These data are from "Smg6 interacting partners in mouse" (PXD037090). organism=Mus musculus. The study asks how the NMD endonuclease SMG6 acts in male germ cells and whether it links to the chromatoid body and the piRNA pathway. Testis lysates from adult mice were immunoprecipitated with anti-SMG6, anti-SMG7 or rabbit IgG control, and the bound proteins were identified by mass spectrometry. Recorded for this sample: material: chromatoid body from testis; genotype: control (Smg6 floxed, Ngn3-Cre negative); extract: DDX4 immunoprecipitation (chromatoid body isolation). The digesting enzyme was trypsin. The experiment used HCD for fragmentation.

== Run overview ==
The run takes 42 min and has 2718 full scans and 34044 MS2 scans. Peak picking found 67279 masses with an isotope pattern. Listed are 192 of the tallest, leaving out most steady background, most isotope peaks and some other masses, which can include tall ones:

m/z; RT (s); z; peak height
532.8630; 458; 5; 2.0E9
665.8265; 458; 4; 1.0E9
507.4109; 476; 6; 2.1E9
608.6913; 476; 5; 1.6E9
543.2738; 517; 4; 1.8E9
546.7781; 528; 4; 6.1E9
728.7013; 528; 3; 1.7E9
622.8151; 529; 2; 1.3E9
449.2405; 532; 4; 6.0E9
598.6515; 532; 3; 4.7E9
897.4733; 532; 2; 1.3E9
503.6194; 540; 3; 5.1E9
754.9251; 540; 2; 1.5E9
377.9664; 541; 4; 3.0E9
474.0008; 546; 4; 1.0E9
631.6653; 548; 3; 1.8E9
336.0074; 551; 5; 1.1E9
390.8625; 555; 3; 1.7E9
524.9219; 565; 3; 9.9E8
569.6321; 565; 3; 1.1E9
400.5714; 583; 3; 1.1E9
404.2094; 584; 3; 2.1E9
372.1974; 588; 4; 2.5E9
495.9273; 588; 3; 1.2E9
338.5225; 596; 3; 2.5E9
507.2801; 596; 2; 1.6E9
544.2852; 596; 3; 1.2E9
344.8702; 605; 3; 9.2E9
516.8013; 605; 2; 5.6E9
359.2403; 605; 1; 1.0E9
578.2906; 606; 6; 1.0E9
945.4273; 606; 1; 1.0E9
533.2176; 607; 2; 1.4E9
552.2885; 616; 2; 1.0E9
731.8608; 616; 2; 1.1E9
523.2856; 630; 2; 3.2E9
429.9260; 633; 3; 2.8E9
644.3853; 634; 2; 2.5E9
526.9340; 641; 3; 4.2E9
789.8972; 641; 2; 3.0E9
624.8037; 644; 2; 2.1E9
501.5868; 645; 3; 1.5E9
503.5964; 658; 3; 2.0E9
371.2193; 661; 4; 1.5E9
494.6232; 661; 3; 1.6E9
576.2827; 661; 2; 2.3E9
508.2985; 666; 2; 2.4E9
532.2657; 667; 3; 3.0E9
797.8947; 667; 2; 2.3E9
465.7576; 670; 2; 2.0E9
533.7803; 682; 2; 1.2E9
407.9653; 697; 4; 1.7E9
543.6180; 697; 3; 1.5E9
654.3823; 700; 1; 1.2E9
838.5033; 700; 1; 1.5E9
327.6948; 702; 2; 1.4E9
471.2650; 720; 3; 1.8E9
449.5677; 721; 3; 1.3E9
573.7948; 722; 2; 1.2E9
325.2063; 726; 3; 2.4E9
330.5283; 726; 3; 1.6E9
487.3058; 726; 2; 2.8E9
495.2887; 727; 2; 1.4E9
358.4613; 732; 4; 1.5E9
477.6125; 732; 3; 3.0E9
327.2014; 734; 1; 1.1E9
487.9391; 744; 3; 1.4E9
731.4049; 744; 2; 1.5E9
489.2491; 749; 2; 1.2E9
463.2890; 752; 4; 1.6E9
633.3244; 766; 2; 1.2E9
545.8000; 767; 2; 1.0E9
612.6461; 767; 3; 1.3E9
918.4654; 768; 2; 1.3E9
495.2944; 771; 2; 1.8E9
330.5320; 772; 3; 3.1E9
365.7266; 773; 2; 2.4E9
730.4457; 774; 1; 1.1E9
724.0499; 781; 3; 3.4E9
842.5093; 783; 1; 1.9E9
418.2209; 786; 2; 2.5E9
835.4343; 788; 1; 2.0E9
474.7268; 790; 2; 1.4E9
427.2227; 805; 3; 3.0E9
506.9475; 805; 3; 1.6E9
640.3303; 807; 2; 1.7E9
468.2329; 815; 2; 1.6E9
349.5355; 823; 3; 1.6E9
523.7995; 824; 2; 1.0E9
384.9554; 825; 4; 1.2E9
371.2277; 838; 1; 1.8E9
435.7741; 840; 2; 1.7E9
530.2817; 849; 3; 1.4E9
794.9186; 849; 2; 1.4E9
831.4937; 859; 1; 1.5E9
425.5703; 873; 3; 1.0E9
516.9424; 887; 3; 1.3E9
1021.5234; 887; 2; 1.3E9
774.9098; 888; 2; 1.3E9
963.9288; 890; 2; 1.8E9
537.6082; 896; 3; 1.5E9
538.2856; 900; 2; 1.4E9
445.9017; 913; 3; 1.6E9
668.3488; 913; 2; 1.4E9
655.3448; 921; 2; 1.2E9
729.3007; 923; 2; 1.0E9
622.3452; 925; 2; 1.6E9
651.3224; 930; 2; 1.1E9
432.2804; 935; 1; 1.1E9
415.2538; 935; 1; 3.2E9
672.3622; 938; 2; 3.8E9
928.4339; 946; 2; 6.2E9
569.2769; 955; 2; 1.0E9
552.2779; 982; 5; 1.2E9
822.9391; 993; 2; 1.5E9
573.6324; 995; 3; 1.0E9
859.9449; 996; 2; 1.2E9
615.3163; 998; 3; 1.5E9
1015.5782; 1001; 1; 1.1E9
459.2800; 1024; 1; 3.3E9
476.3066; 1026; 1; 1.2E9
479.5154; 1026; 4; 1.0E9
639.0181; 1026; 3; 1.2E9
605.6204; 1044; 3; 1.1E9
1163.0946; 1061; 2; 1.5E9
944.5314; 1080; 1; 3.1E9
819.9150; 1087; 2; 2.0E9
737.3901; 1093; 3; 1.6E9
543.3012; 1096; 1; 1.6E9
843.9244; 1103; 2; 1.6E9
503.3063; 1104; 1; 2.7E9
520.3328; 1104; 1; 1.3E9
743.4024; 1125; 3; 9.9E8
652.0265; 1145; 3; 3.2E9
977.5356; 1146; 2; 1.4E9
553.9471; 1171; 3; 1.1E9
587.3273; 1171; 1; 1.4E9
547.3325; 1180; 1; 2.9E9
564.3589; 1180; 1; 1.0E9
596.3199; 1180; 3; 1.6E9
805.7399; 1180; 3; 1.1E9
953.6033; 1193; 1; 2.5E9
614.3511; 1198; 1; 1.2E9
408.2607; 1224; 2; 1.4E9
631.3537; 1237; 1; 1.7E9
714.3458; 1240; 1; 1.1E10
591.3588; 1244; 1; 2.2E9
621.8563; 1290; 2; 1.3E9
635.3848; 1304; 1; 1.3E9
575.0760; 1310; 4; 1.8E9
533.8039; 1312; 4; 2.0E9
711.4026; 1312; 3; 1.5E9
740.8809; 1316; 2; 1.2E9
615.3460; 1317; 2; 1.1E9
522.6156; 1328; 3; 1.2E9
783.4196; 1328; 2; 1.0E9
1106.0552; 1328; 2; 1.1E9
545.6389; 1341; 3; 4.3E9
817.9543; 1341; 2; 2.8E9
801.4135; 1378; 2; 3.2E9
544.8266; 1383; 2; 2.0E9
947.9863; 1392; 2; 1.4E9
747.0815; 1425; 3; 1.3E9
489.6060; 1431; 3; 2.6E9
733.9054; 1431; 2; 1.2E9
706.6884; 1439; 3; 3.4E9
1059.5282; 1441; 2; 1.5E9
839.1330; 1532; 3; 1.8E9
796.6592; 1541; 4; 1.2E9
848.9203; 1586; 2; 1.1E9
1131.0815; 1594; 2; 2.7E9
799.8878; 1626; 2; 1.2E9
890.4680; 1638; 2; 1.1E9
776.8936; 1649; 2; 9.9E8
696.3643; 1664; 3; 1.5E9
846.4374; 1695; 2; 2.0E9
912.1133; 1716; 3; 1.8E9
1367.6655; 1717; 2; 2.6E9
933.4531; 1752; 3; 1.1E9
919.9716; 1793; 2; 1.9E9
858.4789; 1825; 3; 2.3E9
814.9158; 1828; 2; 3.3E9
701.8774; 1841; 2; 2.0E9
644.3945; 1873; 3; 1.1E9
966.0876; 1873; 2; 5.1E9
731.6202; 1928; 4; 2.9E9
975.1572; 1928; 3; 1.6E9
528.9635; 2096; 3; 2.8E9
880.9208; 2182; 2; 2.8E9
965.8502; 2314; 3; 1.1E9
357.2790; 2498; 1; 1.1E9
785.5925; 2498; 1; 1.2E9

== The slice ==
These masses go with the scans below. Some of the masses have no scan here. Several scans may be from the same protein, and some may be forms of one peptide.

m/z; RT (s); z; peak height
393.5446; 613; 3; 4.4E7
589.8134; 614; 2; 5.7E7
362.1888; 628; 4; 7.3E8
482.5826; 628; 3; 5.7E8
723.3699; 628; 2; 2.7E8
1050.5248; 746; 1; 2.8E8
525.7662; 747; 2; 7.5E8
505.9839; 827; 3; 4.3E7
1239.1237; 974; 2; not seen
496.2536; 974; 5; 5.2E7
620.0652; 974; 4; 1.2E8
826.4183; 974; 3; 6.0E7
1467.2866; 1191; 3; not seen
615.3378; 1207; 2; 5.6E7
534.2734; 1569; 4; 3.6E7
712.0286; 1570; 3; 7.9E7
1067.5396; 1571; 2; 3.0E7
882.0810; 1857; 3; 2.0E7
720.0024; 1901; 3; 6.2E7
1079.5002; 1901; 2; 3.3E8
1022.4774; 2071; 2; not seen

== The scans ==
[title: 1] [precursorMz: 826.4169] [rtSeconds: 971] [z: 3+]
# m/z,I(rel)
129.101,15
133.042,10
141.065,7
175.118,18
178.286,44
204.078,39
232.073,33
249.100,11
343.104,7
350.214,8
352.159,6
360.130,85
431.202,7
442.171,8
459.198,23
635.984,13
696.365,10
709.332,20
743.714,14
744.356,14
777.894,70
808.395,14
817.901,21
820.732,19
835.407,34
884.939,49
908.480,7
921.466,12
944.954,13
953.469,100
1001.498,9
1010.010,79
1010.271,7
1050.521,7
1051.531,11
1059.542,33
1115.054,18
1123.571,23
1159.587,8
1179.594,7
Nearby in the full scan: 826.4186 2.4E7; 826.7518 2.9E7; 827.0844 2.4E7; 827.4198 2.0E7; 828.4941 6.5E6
Shortlist:
#1 C[Carbamidomethyl]AQVLHVDYGRKELVSC[Carbamidomethyl]SSLR [99%]
Source protein: Tudor domain-containing protein 6 (Tdrd6, P61407)
Fragment annotation: 133.042 [a1], 175.118 [y1], 204.078 [a2], 232.073 [b2], 343.104 [b3-17], 350.214 [internal-VLH], 352.159 [internal-HVD], 360.130 [b3], 431.202 [a4], 442.171 [b4-17], 459.198 [b4], 696.365 [y12^2+], 709.332 [b6], 777.894 [y13^2+], 808.395 [y7], 820.732 [p-17^3+], 835.407 [y14^2+], 884.939 [y15^2+], 921.466 [y8], 944.954 [y16-17^2+], 953.469 [y16^2+], 1001.498 [y17-17^2+], 1010.010 [y17^2+], 1050.521 [y9], 1059.542 [y18^2+], 1115.054 [y19-17^2+], 1123.571 [y19^2+]

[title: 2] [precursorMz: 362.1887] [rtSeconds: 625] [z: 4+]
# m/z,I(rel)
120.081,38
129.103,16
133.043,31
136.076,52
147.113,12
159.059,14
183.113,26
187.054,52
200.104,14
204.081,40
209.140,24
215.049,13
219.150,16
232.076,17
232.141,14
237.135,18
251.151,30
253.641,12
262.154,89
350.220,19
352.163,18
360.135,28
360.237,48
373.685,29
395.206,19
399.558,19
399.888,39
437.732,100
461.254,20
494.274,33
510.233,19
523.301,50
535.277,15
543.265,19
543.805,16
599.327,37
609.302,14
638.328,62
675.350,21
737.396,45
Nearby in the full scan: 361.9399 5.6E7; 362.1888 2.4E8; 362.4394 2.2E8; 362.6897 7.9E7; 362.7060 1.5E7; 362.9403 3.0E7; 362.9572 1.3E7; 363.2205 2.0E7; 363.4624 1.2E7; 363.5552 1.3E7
Shortlist:
#1 C[Carbamidomethyl]AQVLHVDYGRK [99%]
Source protein: Tudor domain-containing protein 6 (Tdrd6, P61407)
Fragment annotation: 129.103 [y1-18], 133.043 [a1], 136.076 [immonium Y], 147.113 [y1], 200.104 [internal-AQ], 204.081 [a2], 209.140 [internal-HV-28], 232.076 [b2], 237.135 [internal-HV], 251.151 [internal-LH], 253.641 [y4-17^2+], 262.154 [y4^2+], 350.220 [internal-VLH], 352.163 [internal-HVD], 360.135 [b3], 360.237 [y3], 437.732 [y7^2+], 494.274 [y8^2+], 523.301 [y4], 543.805 [y9^2+], 599.327 [y10-17^2+], 638.328 [y5], 737.396 [y6]

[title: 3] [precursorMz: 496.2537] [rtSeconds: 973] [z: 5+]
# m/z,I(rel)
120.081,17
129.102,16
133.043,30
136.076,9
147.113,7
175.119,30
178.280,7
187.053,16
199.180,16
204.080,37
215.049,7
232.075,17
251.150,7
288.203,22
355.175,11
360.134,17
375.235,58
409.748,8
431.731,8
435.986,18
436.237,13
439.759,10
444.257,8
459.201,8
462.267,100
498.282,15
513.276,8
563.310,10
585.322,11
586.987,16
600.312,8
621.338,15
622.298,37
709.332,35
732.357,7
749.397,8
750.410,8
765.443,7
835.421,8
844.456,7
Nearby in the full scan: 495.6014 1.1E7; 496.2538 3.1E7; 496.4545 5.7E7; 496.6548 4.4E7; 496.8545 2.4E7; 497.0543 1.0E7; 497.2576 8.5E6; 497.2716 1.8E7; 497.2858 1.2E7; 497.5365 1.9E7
Same neutral mass as scan 1, in a different charge state and at about the same time. The peaks in common include scan 1's b2, b3, b4 and y1.
Shortlist:
#1 C[Carbamidomethyl]AQVLHVDYGRKELVSC[Carbamidomethyl]SSLR [99%]
Source protein: Tudor domain-containing protein 6 (Tdrd6, P61407)
Fragment annotation: 133.043 [a1], 136.076 [immonium Y], 175.119 [y1], 204.080 [a2], 232.075 [b2], 251.150 [internal-LH], 288.203 [y2], 355.175 [b6^2+], 360.134 [b3], 375.235 [y3], 444.257 [y4-18], 459.201 [b4], 462.267 [y4], 622.298 [y5], 749.397 [y19^3+], 835.421 [b14^2+]

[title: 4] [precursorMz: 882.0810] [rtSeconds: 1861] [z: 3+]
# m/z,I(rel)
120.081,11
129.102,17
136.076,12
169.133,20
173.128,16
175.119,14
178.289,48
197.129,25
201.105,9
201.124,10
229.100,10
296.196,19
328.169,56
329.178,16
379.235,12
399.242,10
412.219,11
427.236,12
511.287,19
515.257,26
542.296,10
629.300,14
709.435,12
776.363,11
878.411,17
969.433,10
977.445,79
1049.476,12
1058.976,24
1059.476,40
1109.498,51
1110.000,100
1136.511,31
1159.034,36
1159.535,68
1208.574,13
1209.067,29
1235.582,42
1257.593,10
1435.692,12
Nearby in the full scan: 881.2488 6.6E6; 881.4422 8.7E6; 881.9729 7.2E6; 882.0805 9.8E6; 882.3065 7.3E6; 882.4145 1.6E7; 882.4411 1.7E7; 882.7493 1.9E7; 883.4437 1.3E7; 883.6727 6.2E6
Shortlist:
#1 MPVVTYPC[Carbamidomethyl]ALYGLWDC[Carbamidomethyl]GRGWSR [90%]
Source protein: Tudor domain-containing protein 6 (Tdrd6, P61407)
Fragment annotation: 136.076 [immonium Y], 175.119 [y1], 201.105 [a2], 229.100 [b2], 296.196 [internal-PVV], 328.169 [b3], 399.242 [a4], 427.236 [b4], 878.411 [y7], 977.445 [y16^2+], 1058.976 [y17^2+], 1059.476 [y17^2+ isotope], 1109.498 [y18^2+], 1110.000 [y18^2+ isotope], 1159.034 [y19^2+], 1159.535 [y19^2+ isotope], 1208.574 [y20^2+], 1209.067 [y20^2+ isotope]
Another precursor seems to contribute: SIQTVVSC[Carbamidomethyl]LFNPENR (2+), giving 201.124 [b2], 515.257 [y4], 629.300 [y5], 776.363 [y6], 1049.476 [y8], 1136.511 [y9], 1235.582 [y10], 1435.692 [y12]

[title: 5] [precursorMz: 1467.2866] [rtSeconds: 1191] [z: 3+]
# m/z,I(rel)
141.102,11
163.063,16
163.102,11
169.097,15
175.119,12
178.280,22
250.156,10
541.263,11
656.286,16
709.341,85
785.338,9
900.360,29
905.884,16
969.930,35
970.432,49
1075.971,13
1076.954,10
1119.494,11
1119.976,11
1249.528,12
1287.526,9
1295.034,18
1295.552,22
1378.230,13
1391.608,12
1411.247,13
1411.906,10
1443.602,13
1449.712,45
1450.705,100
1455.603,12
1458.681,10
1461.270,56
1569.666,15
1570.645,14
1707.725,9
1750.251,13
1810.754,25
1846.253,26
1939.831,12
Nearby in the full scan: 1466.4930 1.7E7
Shortlist:
#1 APVGTDDEDSGSATWEEREESPDKPGSPC[Carbamidomethyl]ASC[Carbamidomethyl]GLDGQWYR isolated at M+1 [90%]
Source protein: Tudor domain-containing protein 6 (Tdrd6, P61407)
Fragment annotation: 141.102 [a2], 169.097 [b2], 175.119 [y1], 250.156 [b3-18], 541.263 [b6], 656.286 [b7], 709.341 [y5], 785.338 [b8], 900.360 [b9], 905.884 [y16^2+], 969.930 [y17^2+], 970.432 [y17^2+ isotope], 1075.971 [y19^2+], 1119.494 [y20^2+], 1295.034 [b24^2+], 1295.552 [y11-17], 1455.603 [y25^2+], 1461.270 [p-17^3+], 1569.666 [y13], 1570.645 [b30-18^2+], 1750.251 [y31^2+], 1810.754 [y16]

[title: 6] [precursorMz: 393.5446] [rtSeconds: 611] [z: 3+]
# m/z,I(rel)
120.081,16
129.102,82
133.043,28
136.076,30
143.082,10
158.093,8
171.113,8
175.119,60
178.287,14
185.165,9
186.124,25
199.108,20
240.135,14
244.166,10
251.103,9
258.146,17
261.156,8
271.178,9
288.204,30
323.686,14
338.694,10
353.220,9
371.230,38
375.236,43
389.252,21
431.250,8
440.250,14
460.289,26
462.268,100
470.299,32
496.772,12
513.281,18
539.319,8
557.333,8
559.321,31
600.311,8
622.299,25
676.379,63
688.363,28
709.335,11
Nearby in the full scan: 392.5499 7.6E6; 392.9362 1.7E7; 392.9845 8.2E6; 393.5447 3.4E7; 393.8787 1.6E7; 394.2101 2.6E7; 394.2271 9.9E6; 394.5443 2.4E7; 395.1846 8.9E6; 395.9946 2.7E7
Relative to scan 3, this peptide measures about 1298.62 Da lighter. Shared peaks include scan 3's y1, y2, y3, y4 and y5.
Shortlist:
#1 KELVSC[Carbamidomethyl]SSLR [99%]
Source protein: Tudor domain-containing protein 6 (Tdrd6, P61407)
Fragment annotation: 133.043 [immonium C(cam)], 158.093 [y1-17], 175.119 [y1], 240.135 [b2-18], 258.146 [b2], 271.178 [y2-17], 288.204 [y2], 353.220 [b3-18], 371.230 [b3], 375.236 [y3], 462.268 [y4], 470.299 [b4], 539.319 [b5-18], 557.333 [b5], 622.299 [y5], 709.335 [y6]

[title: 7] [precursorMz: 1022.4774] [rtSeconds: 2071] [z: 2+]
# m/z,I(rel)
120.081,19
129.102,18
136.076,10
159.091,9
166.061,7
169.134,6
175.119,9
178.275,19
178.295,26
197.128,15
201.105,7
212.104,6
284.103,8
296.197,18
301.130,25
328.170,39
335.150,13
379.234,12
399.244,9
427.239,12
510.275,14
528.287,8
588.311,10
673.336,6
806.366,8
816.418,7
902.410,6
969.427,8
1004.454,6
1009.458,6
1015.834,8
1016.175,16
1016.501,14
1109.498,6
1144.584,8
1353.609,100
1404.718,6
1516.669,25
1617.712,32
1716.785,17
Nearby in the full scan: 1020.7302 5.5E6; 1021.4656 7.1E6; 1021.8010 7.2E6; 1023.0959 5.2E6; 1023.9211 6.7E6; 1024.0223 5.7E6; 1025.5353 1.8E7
Against scan 4, this peptide measures about 600.28 Da lighter. The peaks in common include that scan's b3, b4 and y1.
Shortlist:
#1 MPVVTYPCALYGLWDCGR [90%]
Source protein: Tudor domain-containing protein 6 (Tdrd6, P61407)
Fragment annotation: 136.076 [immonium Y], 159.091 [immonium W], 169.134 [internal-PV-28], 175.119 [y1], 197.128 [internal-PV], 201.105 [a2], 296.197 [internal-PVV], 328.170 [b3], 335.150 [y3], 399.244 [a4], 427.239 [b4], 510.275 [b5-18], 528.287 [b5], 673.336 [b6-18], 806.366 [y7], 969.427 [y8], 1353.609 [y12], 1516.669 [y13], 1617.712 [y14], 1716.785 [y15]

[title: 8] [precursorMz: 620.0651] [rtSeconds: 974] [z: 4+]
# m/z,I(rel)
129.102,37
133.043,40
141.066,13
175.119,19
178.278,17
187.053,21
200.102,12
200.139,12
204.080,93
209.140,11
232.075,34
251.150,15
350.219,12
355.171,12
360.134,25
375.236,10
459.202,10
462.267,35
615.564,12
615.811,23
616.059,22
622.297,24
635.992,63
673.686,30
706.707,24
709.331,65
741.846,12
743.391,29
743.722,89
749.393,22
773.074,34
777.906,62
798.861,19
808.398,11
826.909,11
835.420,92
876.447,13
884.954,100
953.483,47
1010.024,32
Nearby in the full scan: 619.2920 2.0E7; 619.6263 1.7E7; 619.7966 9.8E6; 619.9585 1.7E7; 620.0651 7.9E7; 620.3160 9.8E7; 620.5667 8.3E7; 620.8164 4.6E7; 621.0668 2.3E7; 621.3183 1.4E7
The same neutral mass as scan 3, at another charge and at about the same time. The peaks in common include that scan's b3, b4, b14^2+, y1, y3, y4, y5 and y19^3+.
Shortlist:
#1 C[Carbamidomethyl]AQVLHVDYGRKELVSC[Carbamidomethyl]SSLR [99%]
Source protein: Tudor domain-containing protein 6 (Tdrd6, P61407)
Fragment annotation: 133.043 [a1], 175.119 [y1], 200.102 [internal-AQ], 204.080 [a2], 232.075 [b2], 251.150 [internal-LH], 350.219 [internal-VLH], 360.134 [b3], 375.236 [y3], 459.202 [b4], 462.267 [y4], 615.564 [p-18^4+], 615.811 [p-17^4+], 616.059 [p-17^4+ isotope], 622.297 [y5], 635.992 [y16^3+], 673.686 [y17^3+], 706.707 [y18^3+], 749.393 [y19^3+], 773.074 [y20^3+], 777.906 [y13^2+], 826.909 [b14-17^2+], 835.420 [b14^2+], 876.447 [b15-17^2+], 884.954 [b15^2+], 953.483 [y16^2+], 1010.024 [y17^2+]

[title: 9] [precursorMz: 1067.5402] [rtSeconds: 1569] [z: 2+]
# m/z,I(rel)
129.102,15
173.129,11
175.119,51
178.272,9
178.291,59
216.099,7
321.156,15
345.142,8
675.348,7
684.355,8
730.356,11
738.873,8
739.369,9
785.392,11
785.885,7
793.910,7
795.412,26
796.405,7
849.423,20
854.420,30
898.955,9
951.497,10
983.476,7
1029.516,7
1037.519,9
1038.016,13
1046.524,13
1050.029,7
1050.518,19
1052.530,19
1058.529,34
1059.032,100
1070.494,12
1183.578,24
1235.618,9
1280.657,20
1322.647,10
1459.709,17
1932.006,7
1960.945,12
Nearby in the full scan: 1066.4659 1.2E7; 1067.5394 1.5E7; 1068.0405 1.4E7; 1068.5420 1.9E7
Shortlist:
#1 SLSQEIHRLSESMAQVYR [99%]
Source protein: Tudor domain-containing protein 6 (Tdrd6, P61407)
Fragment annotation: 173.129 [a2], 175.119 [y1], 216.099 [internal-SQ], 321.156 [y2-17], 345.142 [internal-SQE], 675.348 [b12-18^2+], 684.355 [b12^2+], 730.356 [y12-17^2+], 738.873 [y12^2+], 739.369 [y12^2+ isotope], 785.392 [b14^2+], 795.412 [b7], 849.423 [b15^2+], 854.420 [y7], 898.955 [b16^2+], 951.497 [b8], 983.476 [y8], 1058.529 [p-18^2+], 1059.032 [p-17^2+], 1070.494 [y9], 1183.578 [y10], 1280.657 [b11], 1322.647 [y11-17], 1459.709 [y12-17]

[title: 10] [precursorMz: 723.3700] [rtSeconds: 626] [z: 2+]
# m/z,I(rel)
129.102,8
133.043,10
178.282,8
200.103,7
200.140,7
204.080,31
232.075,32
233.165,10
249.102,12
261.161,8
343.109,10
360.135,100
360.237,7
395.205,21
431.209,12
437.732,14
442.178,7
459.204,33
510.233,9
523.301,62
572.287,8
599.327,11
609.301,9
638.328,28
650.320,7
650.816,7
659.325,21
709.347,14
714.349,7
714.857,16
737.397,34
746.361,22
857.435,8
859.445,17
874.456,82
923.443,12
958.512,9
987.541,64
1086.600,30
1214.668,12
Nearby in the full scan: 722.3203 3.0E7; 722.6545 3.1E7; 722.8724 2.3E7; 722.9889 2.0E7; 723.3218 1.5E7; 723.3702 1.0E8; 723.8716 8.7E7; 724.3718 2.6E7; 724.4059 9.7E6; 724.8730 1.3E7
The same neutral mass as scan 2, at another charge and at about the same time. The peaks in common include scan 2's b2, b3, y3, y4, y5, y6 and y7^2+.
Shortlist:
#1 C[Carbamidomethyl]AQVLHVDYGRK [99%]
Source protein: Tudor domain-containing protein 6 (Tdrd6, P61407)
Fragment annotation: 129.102 [y1-18], 133.043 [a1], 200.103 [internal-AQ], 204.080 [a2], 232.075 [b2], 343.109 [b3-17], 360.135 [b3], 360.237 [y3], 431.209 [a4], 437.732 [y7^2+], 442.178 [b4-17], 459.204 [b4], 523.301 [y4], 572.287 [b5], 599.327 [y10-17^2+], 638.328 [y5], 650.320 [b11^2+], 650.816 [b11^2+ isotope], 709.347 [b6], 714.857 [p-17^2+], 737.397 [y6], 857.435 [y7-17], 874.456 [y7], 923.443 [b8], 987.541 [y8], 1086.600 [y9], 1214.668 [y10]

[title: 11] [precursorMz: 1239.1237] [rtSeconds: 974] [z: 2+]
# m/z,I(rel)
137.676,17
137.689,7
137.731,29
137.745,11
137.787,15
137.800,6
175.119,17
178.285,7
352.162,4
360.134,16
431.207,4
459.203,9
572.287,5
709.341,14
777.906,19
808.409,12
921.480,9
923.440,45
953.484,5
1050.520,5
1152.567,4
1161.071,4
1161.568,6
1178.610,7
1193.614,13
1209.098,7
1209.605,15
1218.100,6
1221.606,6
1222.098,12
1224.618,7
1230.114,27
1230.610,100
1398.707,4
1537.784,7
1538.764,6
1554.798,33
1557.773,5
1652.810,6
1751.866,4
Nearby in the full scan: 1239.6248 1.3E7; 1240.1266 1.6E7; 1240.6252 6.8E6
The same neutral mass as scan 3, in a different charge state and at about the same time. Shared peaks include that scan's b3, b4 and y1.
Shortlist:
#1 C[Carbamidomethyl]AQVLHVDYGRKELVSC[Carbamidomethyl]SSLR [99%]
Source protein: Tudor domain-containing protein 6 (Tdrd6, P61407)
Fragment annotation: 175.119 [y1], 352.162 [internal-HVD], 360.134 [b3], 431.207 [a4], 459.203 [b4], 572.287 [b5], 709.341 [b6], 777.906 [y13^2+], 808.409 [b7], 921.480 [y8], 923.440 [b8], 953.484 [y16^2+], 1050.520 [y9], 1178.610 [y10], 1230.114 [p-18^2+], 1230.610 [p-17^2+], 1537.784 [y13-17], 1538.764 [b13-18], 1554.798 [y13], 1652.810 [b14-17], 1751.866 [b15-17]

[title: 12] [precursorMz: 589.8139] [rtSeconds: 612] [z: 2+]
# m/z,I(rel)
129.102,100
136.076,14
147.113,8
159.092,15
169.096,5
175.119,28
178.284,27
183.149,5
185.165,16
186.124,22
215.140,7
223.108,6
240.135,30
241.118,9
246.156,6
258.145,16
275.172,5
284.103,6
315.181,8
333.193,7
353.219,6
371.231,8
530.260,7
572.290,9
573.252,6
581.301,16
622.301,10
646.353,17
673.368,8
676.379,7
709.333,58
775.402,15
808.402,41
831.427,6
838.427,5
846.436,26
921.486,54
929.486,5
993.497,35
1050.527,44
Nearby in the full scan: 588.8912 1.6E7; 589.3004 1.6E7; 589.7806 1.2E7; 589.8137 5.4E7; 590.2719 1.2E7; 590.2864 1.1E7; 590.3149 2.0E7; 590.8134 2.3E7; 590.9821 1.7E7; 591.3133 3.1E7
The same neutral mass as scan 6, at another charge and at about the same time. Recurring here: that scan's b2, b3, y1, y5 and y6.
Shortlist:
#1 KELVSC[Carbamidomethyl]SSLR [99%]
Source protein: Tudor domain-containing protein 6 (Tdrd6, P61407)
Fragment annotation: 175.119 [y1], 240.135 [b2-18], 241.118 [b2-17], 258.145 [b2], 353.219 [b3-18], 371.231 [b3], 581.301 [p-17^2+], 622.301 [y5], 709.333 [y6], 808.402 [y7], 921.486 [y8], 1050.527 [y9]

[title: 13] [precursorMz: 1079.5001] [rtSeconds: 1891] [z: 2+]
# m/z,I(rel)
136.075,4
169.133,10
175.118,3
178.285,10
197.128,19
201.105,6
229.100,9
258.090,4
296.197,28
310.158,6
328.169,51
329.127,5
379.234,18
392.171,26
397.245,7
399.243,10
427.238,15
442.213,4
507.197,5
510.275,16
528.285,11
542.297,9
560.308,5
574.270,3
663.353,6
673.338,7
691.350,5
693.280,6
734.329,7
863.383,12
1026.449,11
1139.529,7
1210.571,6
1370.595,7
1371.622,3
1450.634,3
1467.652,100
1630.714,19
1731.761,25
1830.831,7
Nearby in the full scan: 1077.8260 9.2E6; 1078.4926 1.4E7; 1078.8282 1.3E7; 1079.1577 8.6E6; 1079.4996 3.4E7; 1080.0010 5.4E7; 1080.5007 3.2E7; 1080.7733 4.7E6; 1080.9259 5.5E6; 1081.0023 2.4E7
Compared with scan 7, the neutral mass is about 114.05 Da heavier. Recurring here: scan 7's b3, b4, b5 and y1. Shifted by that mass: scan 7's y12 to 1467.652, y13 to 1630.714, y14 to 1731.761, y15 to 1830.831.
Shortlist:
#1 MPVVTYPC[Carbamidomethyl]ALYGLWDC[Carbamidomethyl]GR [99%]
Source protein: Tudor domain-containing protein 6 (Tdrd6, P61407)
Fragment annotation: 136.075 [immonium Y], 169.133 [internal-PV-28], 175.118 [y1], 197.128 [internal-PV], 201.105 [a2], 229.100 [b2], 258.090 [internal-PC[Carbamidomethyl]], 296.197 [internal-PVV], 310.158 [b3-18], 328.169 [b3], 329.127 [internal-PC[Carbamidomethyl]A], 392.171 [y3], 397.245 [internal-PVVT], 399.243 [a4], 427.238 [b4], 442.213 [internal-PC[Carbamidomethyl]AL], 507.197 [y4], 510.275 [b5-18], 528.285 [b5], 560.308 [internal-PVVTY], 663.353 [a6], 673.338 [b6-18], 691.350 [b6], 693.280 [y5], 734.329 [y12^2+], 863.383 [y7], 1026.449 [y8], 1139.529 [y9], 1210.571 [y10], 1370.595 [y11], 1450.634 [y12-17], 1467.652 [y12], 1630.714 [y13], 1731.761 [y14], 1830.831 [y15]

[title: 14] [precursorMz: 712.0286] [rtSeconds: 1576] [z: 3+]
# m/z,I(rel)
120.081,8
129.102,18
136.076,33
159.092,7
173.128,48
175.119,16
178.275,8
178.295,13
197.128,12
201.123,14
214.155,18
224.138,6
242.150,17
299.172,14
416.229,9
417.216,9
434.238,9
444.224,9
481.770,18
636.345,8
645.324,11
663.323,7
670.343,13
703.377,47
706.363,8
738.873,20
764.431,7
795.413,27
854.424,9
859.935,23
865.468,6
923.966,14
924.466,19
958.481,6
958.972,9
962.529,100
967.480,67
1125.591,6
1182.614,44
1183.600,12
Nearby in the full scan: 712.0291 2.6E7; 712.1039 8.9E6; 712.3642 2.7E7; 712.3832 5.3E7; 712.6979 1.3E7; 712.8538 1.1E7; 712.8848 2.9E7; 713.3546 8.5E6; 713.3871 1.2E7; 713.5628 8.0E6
The same neutral mass as scan 9, at another charge and at about the same time. The peaks in common include that scan's y1, y7 and y12^2+.
Shortlist:
#1 SLSQEIHRLSESMAQVYR [99%]
Source protein: Tudor domain-containing protein 6 (Tdrd6, P61407)
Fragment annotation: 136.076 [immonium Y], 173.128 [a2], 175.119 [y1], 201.123 [b2], 636.345 [y5], 645.324 [y16^3+], 670.343 [y11^2+], 738.873 [y12^2+], 854.424 [y7], 859.935 [y14^2+], 923.966 [y15^2+], 924.466 [y15^2+ isotope], 958.481 [y16-18^2+], 958.972 [y16-17^2+], 967.480 [y16^2+]
Another precursor seems to contribute: QLGYPTLEAYLR (2+), giving 242.150 [b2], 299.172 [b3], 764.431 [y6], 962.529 [y8], 1125.591 [y9], 1182.614 [y10]

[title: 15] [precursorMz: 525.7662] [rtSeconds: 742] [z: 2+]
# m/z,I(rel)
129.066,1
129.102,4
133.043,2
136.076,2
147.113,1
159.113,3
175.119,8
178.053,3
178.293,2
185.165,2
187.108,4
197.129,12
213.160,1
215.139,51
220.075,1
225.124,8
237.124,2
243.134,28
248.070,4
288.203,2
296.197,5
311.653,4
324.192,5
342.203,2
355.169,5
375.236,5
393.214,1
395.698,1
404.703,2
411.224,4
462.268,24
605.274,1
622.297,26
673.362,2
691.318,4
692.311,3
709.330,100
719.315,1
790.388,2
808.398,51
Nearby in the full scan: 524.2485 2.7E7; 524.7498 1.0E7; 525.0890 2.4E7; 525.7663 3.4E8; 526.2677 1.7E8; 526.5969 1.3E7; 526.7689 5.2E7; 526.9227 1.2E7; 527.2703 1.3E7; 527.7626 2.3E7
Compared with scan 6, the neutral mass is about 128.09 Da lighter. Shared peaks include that scan's y1, y2, y3, y4, y5 and y6. Moved by the same mass: scan 6's b3 to 243.134 (b2 here), b4 to 342.203 (b3 here).
Shortlist:
#1 ELVSC[Carbamidomethyl]SSLR [99%]
Source protein: Tudor domain-containing protein 6 (Tdrd6, P61407)
Fragment annotation: 133.043 [immonium C(cam)], 159.113 [internal-VS-28], 175.119 [y1], 185.165 [internal-LV-28], 187.108 [internal-VS], 213.160 [internal-LV], 215.139 [a2], 220.075 [internal-SC[Carbamidomethyl]-28], 225.124 [b2-18], 243.134 [b2], 248.070 [internal-SC[Carbamidomethyl]], 288.203 [y2], 311.653 [y5^2+], 324.192 [b3-18], 342.203 [b3], 355.169 [y6^2+], 375.236 [y3], 395.698 [y7-18^2+], 404.703 [y7^2+], 411.224 [b4-18], 462.268 [y4], 605.274 [y5-17], 622.297 [y5], 691.318 [y6-18], 692.311 [y6-17], 709.330 [y6], 790.388 [y7-18], 808.398 [y7]

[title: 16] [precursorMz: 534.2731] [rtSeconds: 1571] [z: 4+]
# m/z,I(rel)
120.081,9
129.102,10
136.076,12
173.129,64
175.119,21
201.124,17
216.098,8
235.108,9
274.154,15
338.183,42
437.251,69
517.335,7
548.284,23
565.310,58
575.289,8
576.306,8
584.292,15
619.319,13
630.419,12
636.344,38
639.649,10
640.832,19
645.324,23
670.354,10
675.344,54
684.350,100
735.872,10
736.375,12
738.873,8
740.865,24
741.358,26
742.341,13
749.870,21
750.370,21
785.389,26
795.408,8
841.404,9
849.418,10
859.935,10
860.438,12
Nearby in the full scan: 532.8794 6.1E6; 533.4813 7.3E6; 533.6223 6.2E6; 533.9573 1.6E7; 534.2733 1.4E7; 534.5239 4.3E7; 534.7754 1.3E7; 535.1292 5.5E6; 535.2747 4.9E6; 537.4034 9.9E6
Same neutral mass as scan 14, at another charge and at about the same time. The peaks in common include scan 14's b2, y1, y5, y12^2+, y14^2+ and y16^3+.
Shortlist:
#1 SLSQEIHRLSESMAQVYR [99%]
Source protein: Tudor domain-containing protein 6 (Tdrd6, P61407)
Fragment annotation: 136.076 [immonium Y], 173.129 [a2], 175.119 [y1], 201.124 [b2], 216.098 [internal-SQ], 338.183 [y2], 437.251 [y3], 548.284 [y4-17], 565.310 [y4], 619.319 [y5-17], 636.344 [y5], 640.832 [b11^2+], 645.324 [y16^3+], 675.344 [b12-18^2+], 684.350 [b12^2+], 738.873 [y12^2+], 740.865 [b13-18^2+], 741.358 [b13-17^2+], 749.870 [b13^2+], 750.370 [b13^2+ isotope], 785.389 [b14^2+], 795.408 [b7], 849.418 [b15^2+], 859.935 [y14^2+], 860.438 [y14^2+ isotope]

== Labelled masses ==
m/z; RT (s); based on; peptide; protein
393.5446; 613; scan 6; KELVSC[Carbamidomethyl]SSLR; Tdrd6
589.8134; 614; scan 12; KELVSC[Carbamidomethyl]SSLR; Tdrd6
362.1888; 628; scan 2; C[Carbamidomethyl]AQVLHVDYGRK; Tdrd6
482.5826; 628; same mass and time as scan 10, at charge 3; C[Carbamidomethyl]AQVLHVDYGRK; Tdrd6
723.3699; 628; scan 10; C[Carbamidomethyl]AQVLHVDYGRK; Tdrd6
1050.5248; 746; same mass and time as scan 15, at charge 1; ELVSC[Carbamidomethyl]SSLR; Tdrd6
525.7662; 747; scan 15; ELVSC[Carbamidomethyl]SSLR; Tdrd6
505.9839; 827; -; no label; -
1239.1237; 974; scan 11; C[Carbamidomethyl]AQVLHVDYGRKELVSC[Carbamidomethyl]SSLR; Tdrd6
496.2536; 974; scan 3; C[Carbamidomethyl]AQVLHVDYGRKELVSC[Carbamidomethyl]SSLR; Tdrd6
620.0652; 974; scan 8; C[Carbamidomethyl]AQVLHVDYGRKELVSC[Carbamidomethyl]SSLR; Tdrd6
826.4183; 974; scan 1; C[Carbamidomethyl]AQVLHVDYGRKELVSC[Carbamidomethyl]SSLR; Tdrd6
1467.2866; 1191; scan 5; APVGTDDEDSGSATWEEREESPDKPGSPC[Carbamidomethyl]ASC[Carbamidomethyl]GLDGQWYR isolated at M+1; Tdrd6
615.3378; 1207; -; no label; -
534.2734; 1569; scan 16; SLSQEIHRLSESMAQVYR; Tdrd6
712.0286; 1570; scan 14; SLSQEIHRLSESMAQVYR; Tdrd6
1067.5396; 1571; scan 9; SLSQEIHRLSESMAQVYR; Tdrd6
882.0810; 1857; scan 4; MPVVTYPC[Carbamidomethyl]ALYGLWDC[Carbamidomethyl]GRGWSR; Tdrd6
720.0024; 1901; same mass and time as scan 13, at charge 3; MPVVTYPC[Carbamidomethyl]ALYGLWDC[Carbamidomethyl]GR; Tdrd6
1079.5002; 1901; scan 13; MPVVTYPC[Carbamidomethyl]ALYGLWDC[Carbamidomethyl]GR; Tdrd6
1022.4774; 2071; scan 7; MPVVTYPCALYGLWDCGR; Tdrd6

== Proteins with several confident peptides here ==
- Scans 1, 2, 3, 4, 5, 6, 7, 8, 9, 10, 11, 12, 13, 14, 15 and 16: 8 peptides of Tudor domain-containing protein 6 (Tdrd6, P61407). These scans cover residues 270-327, 339-359 and 368-389 of its 2134 residues.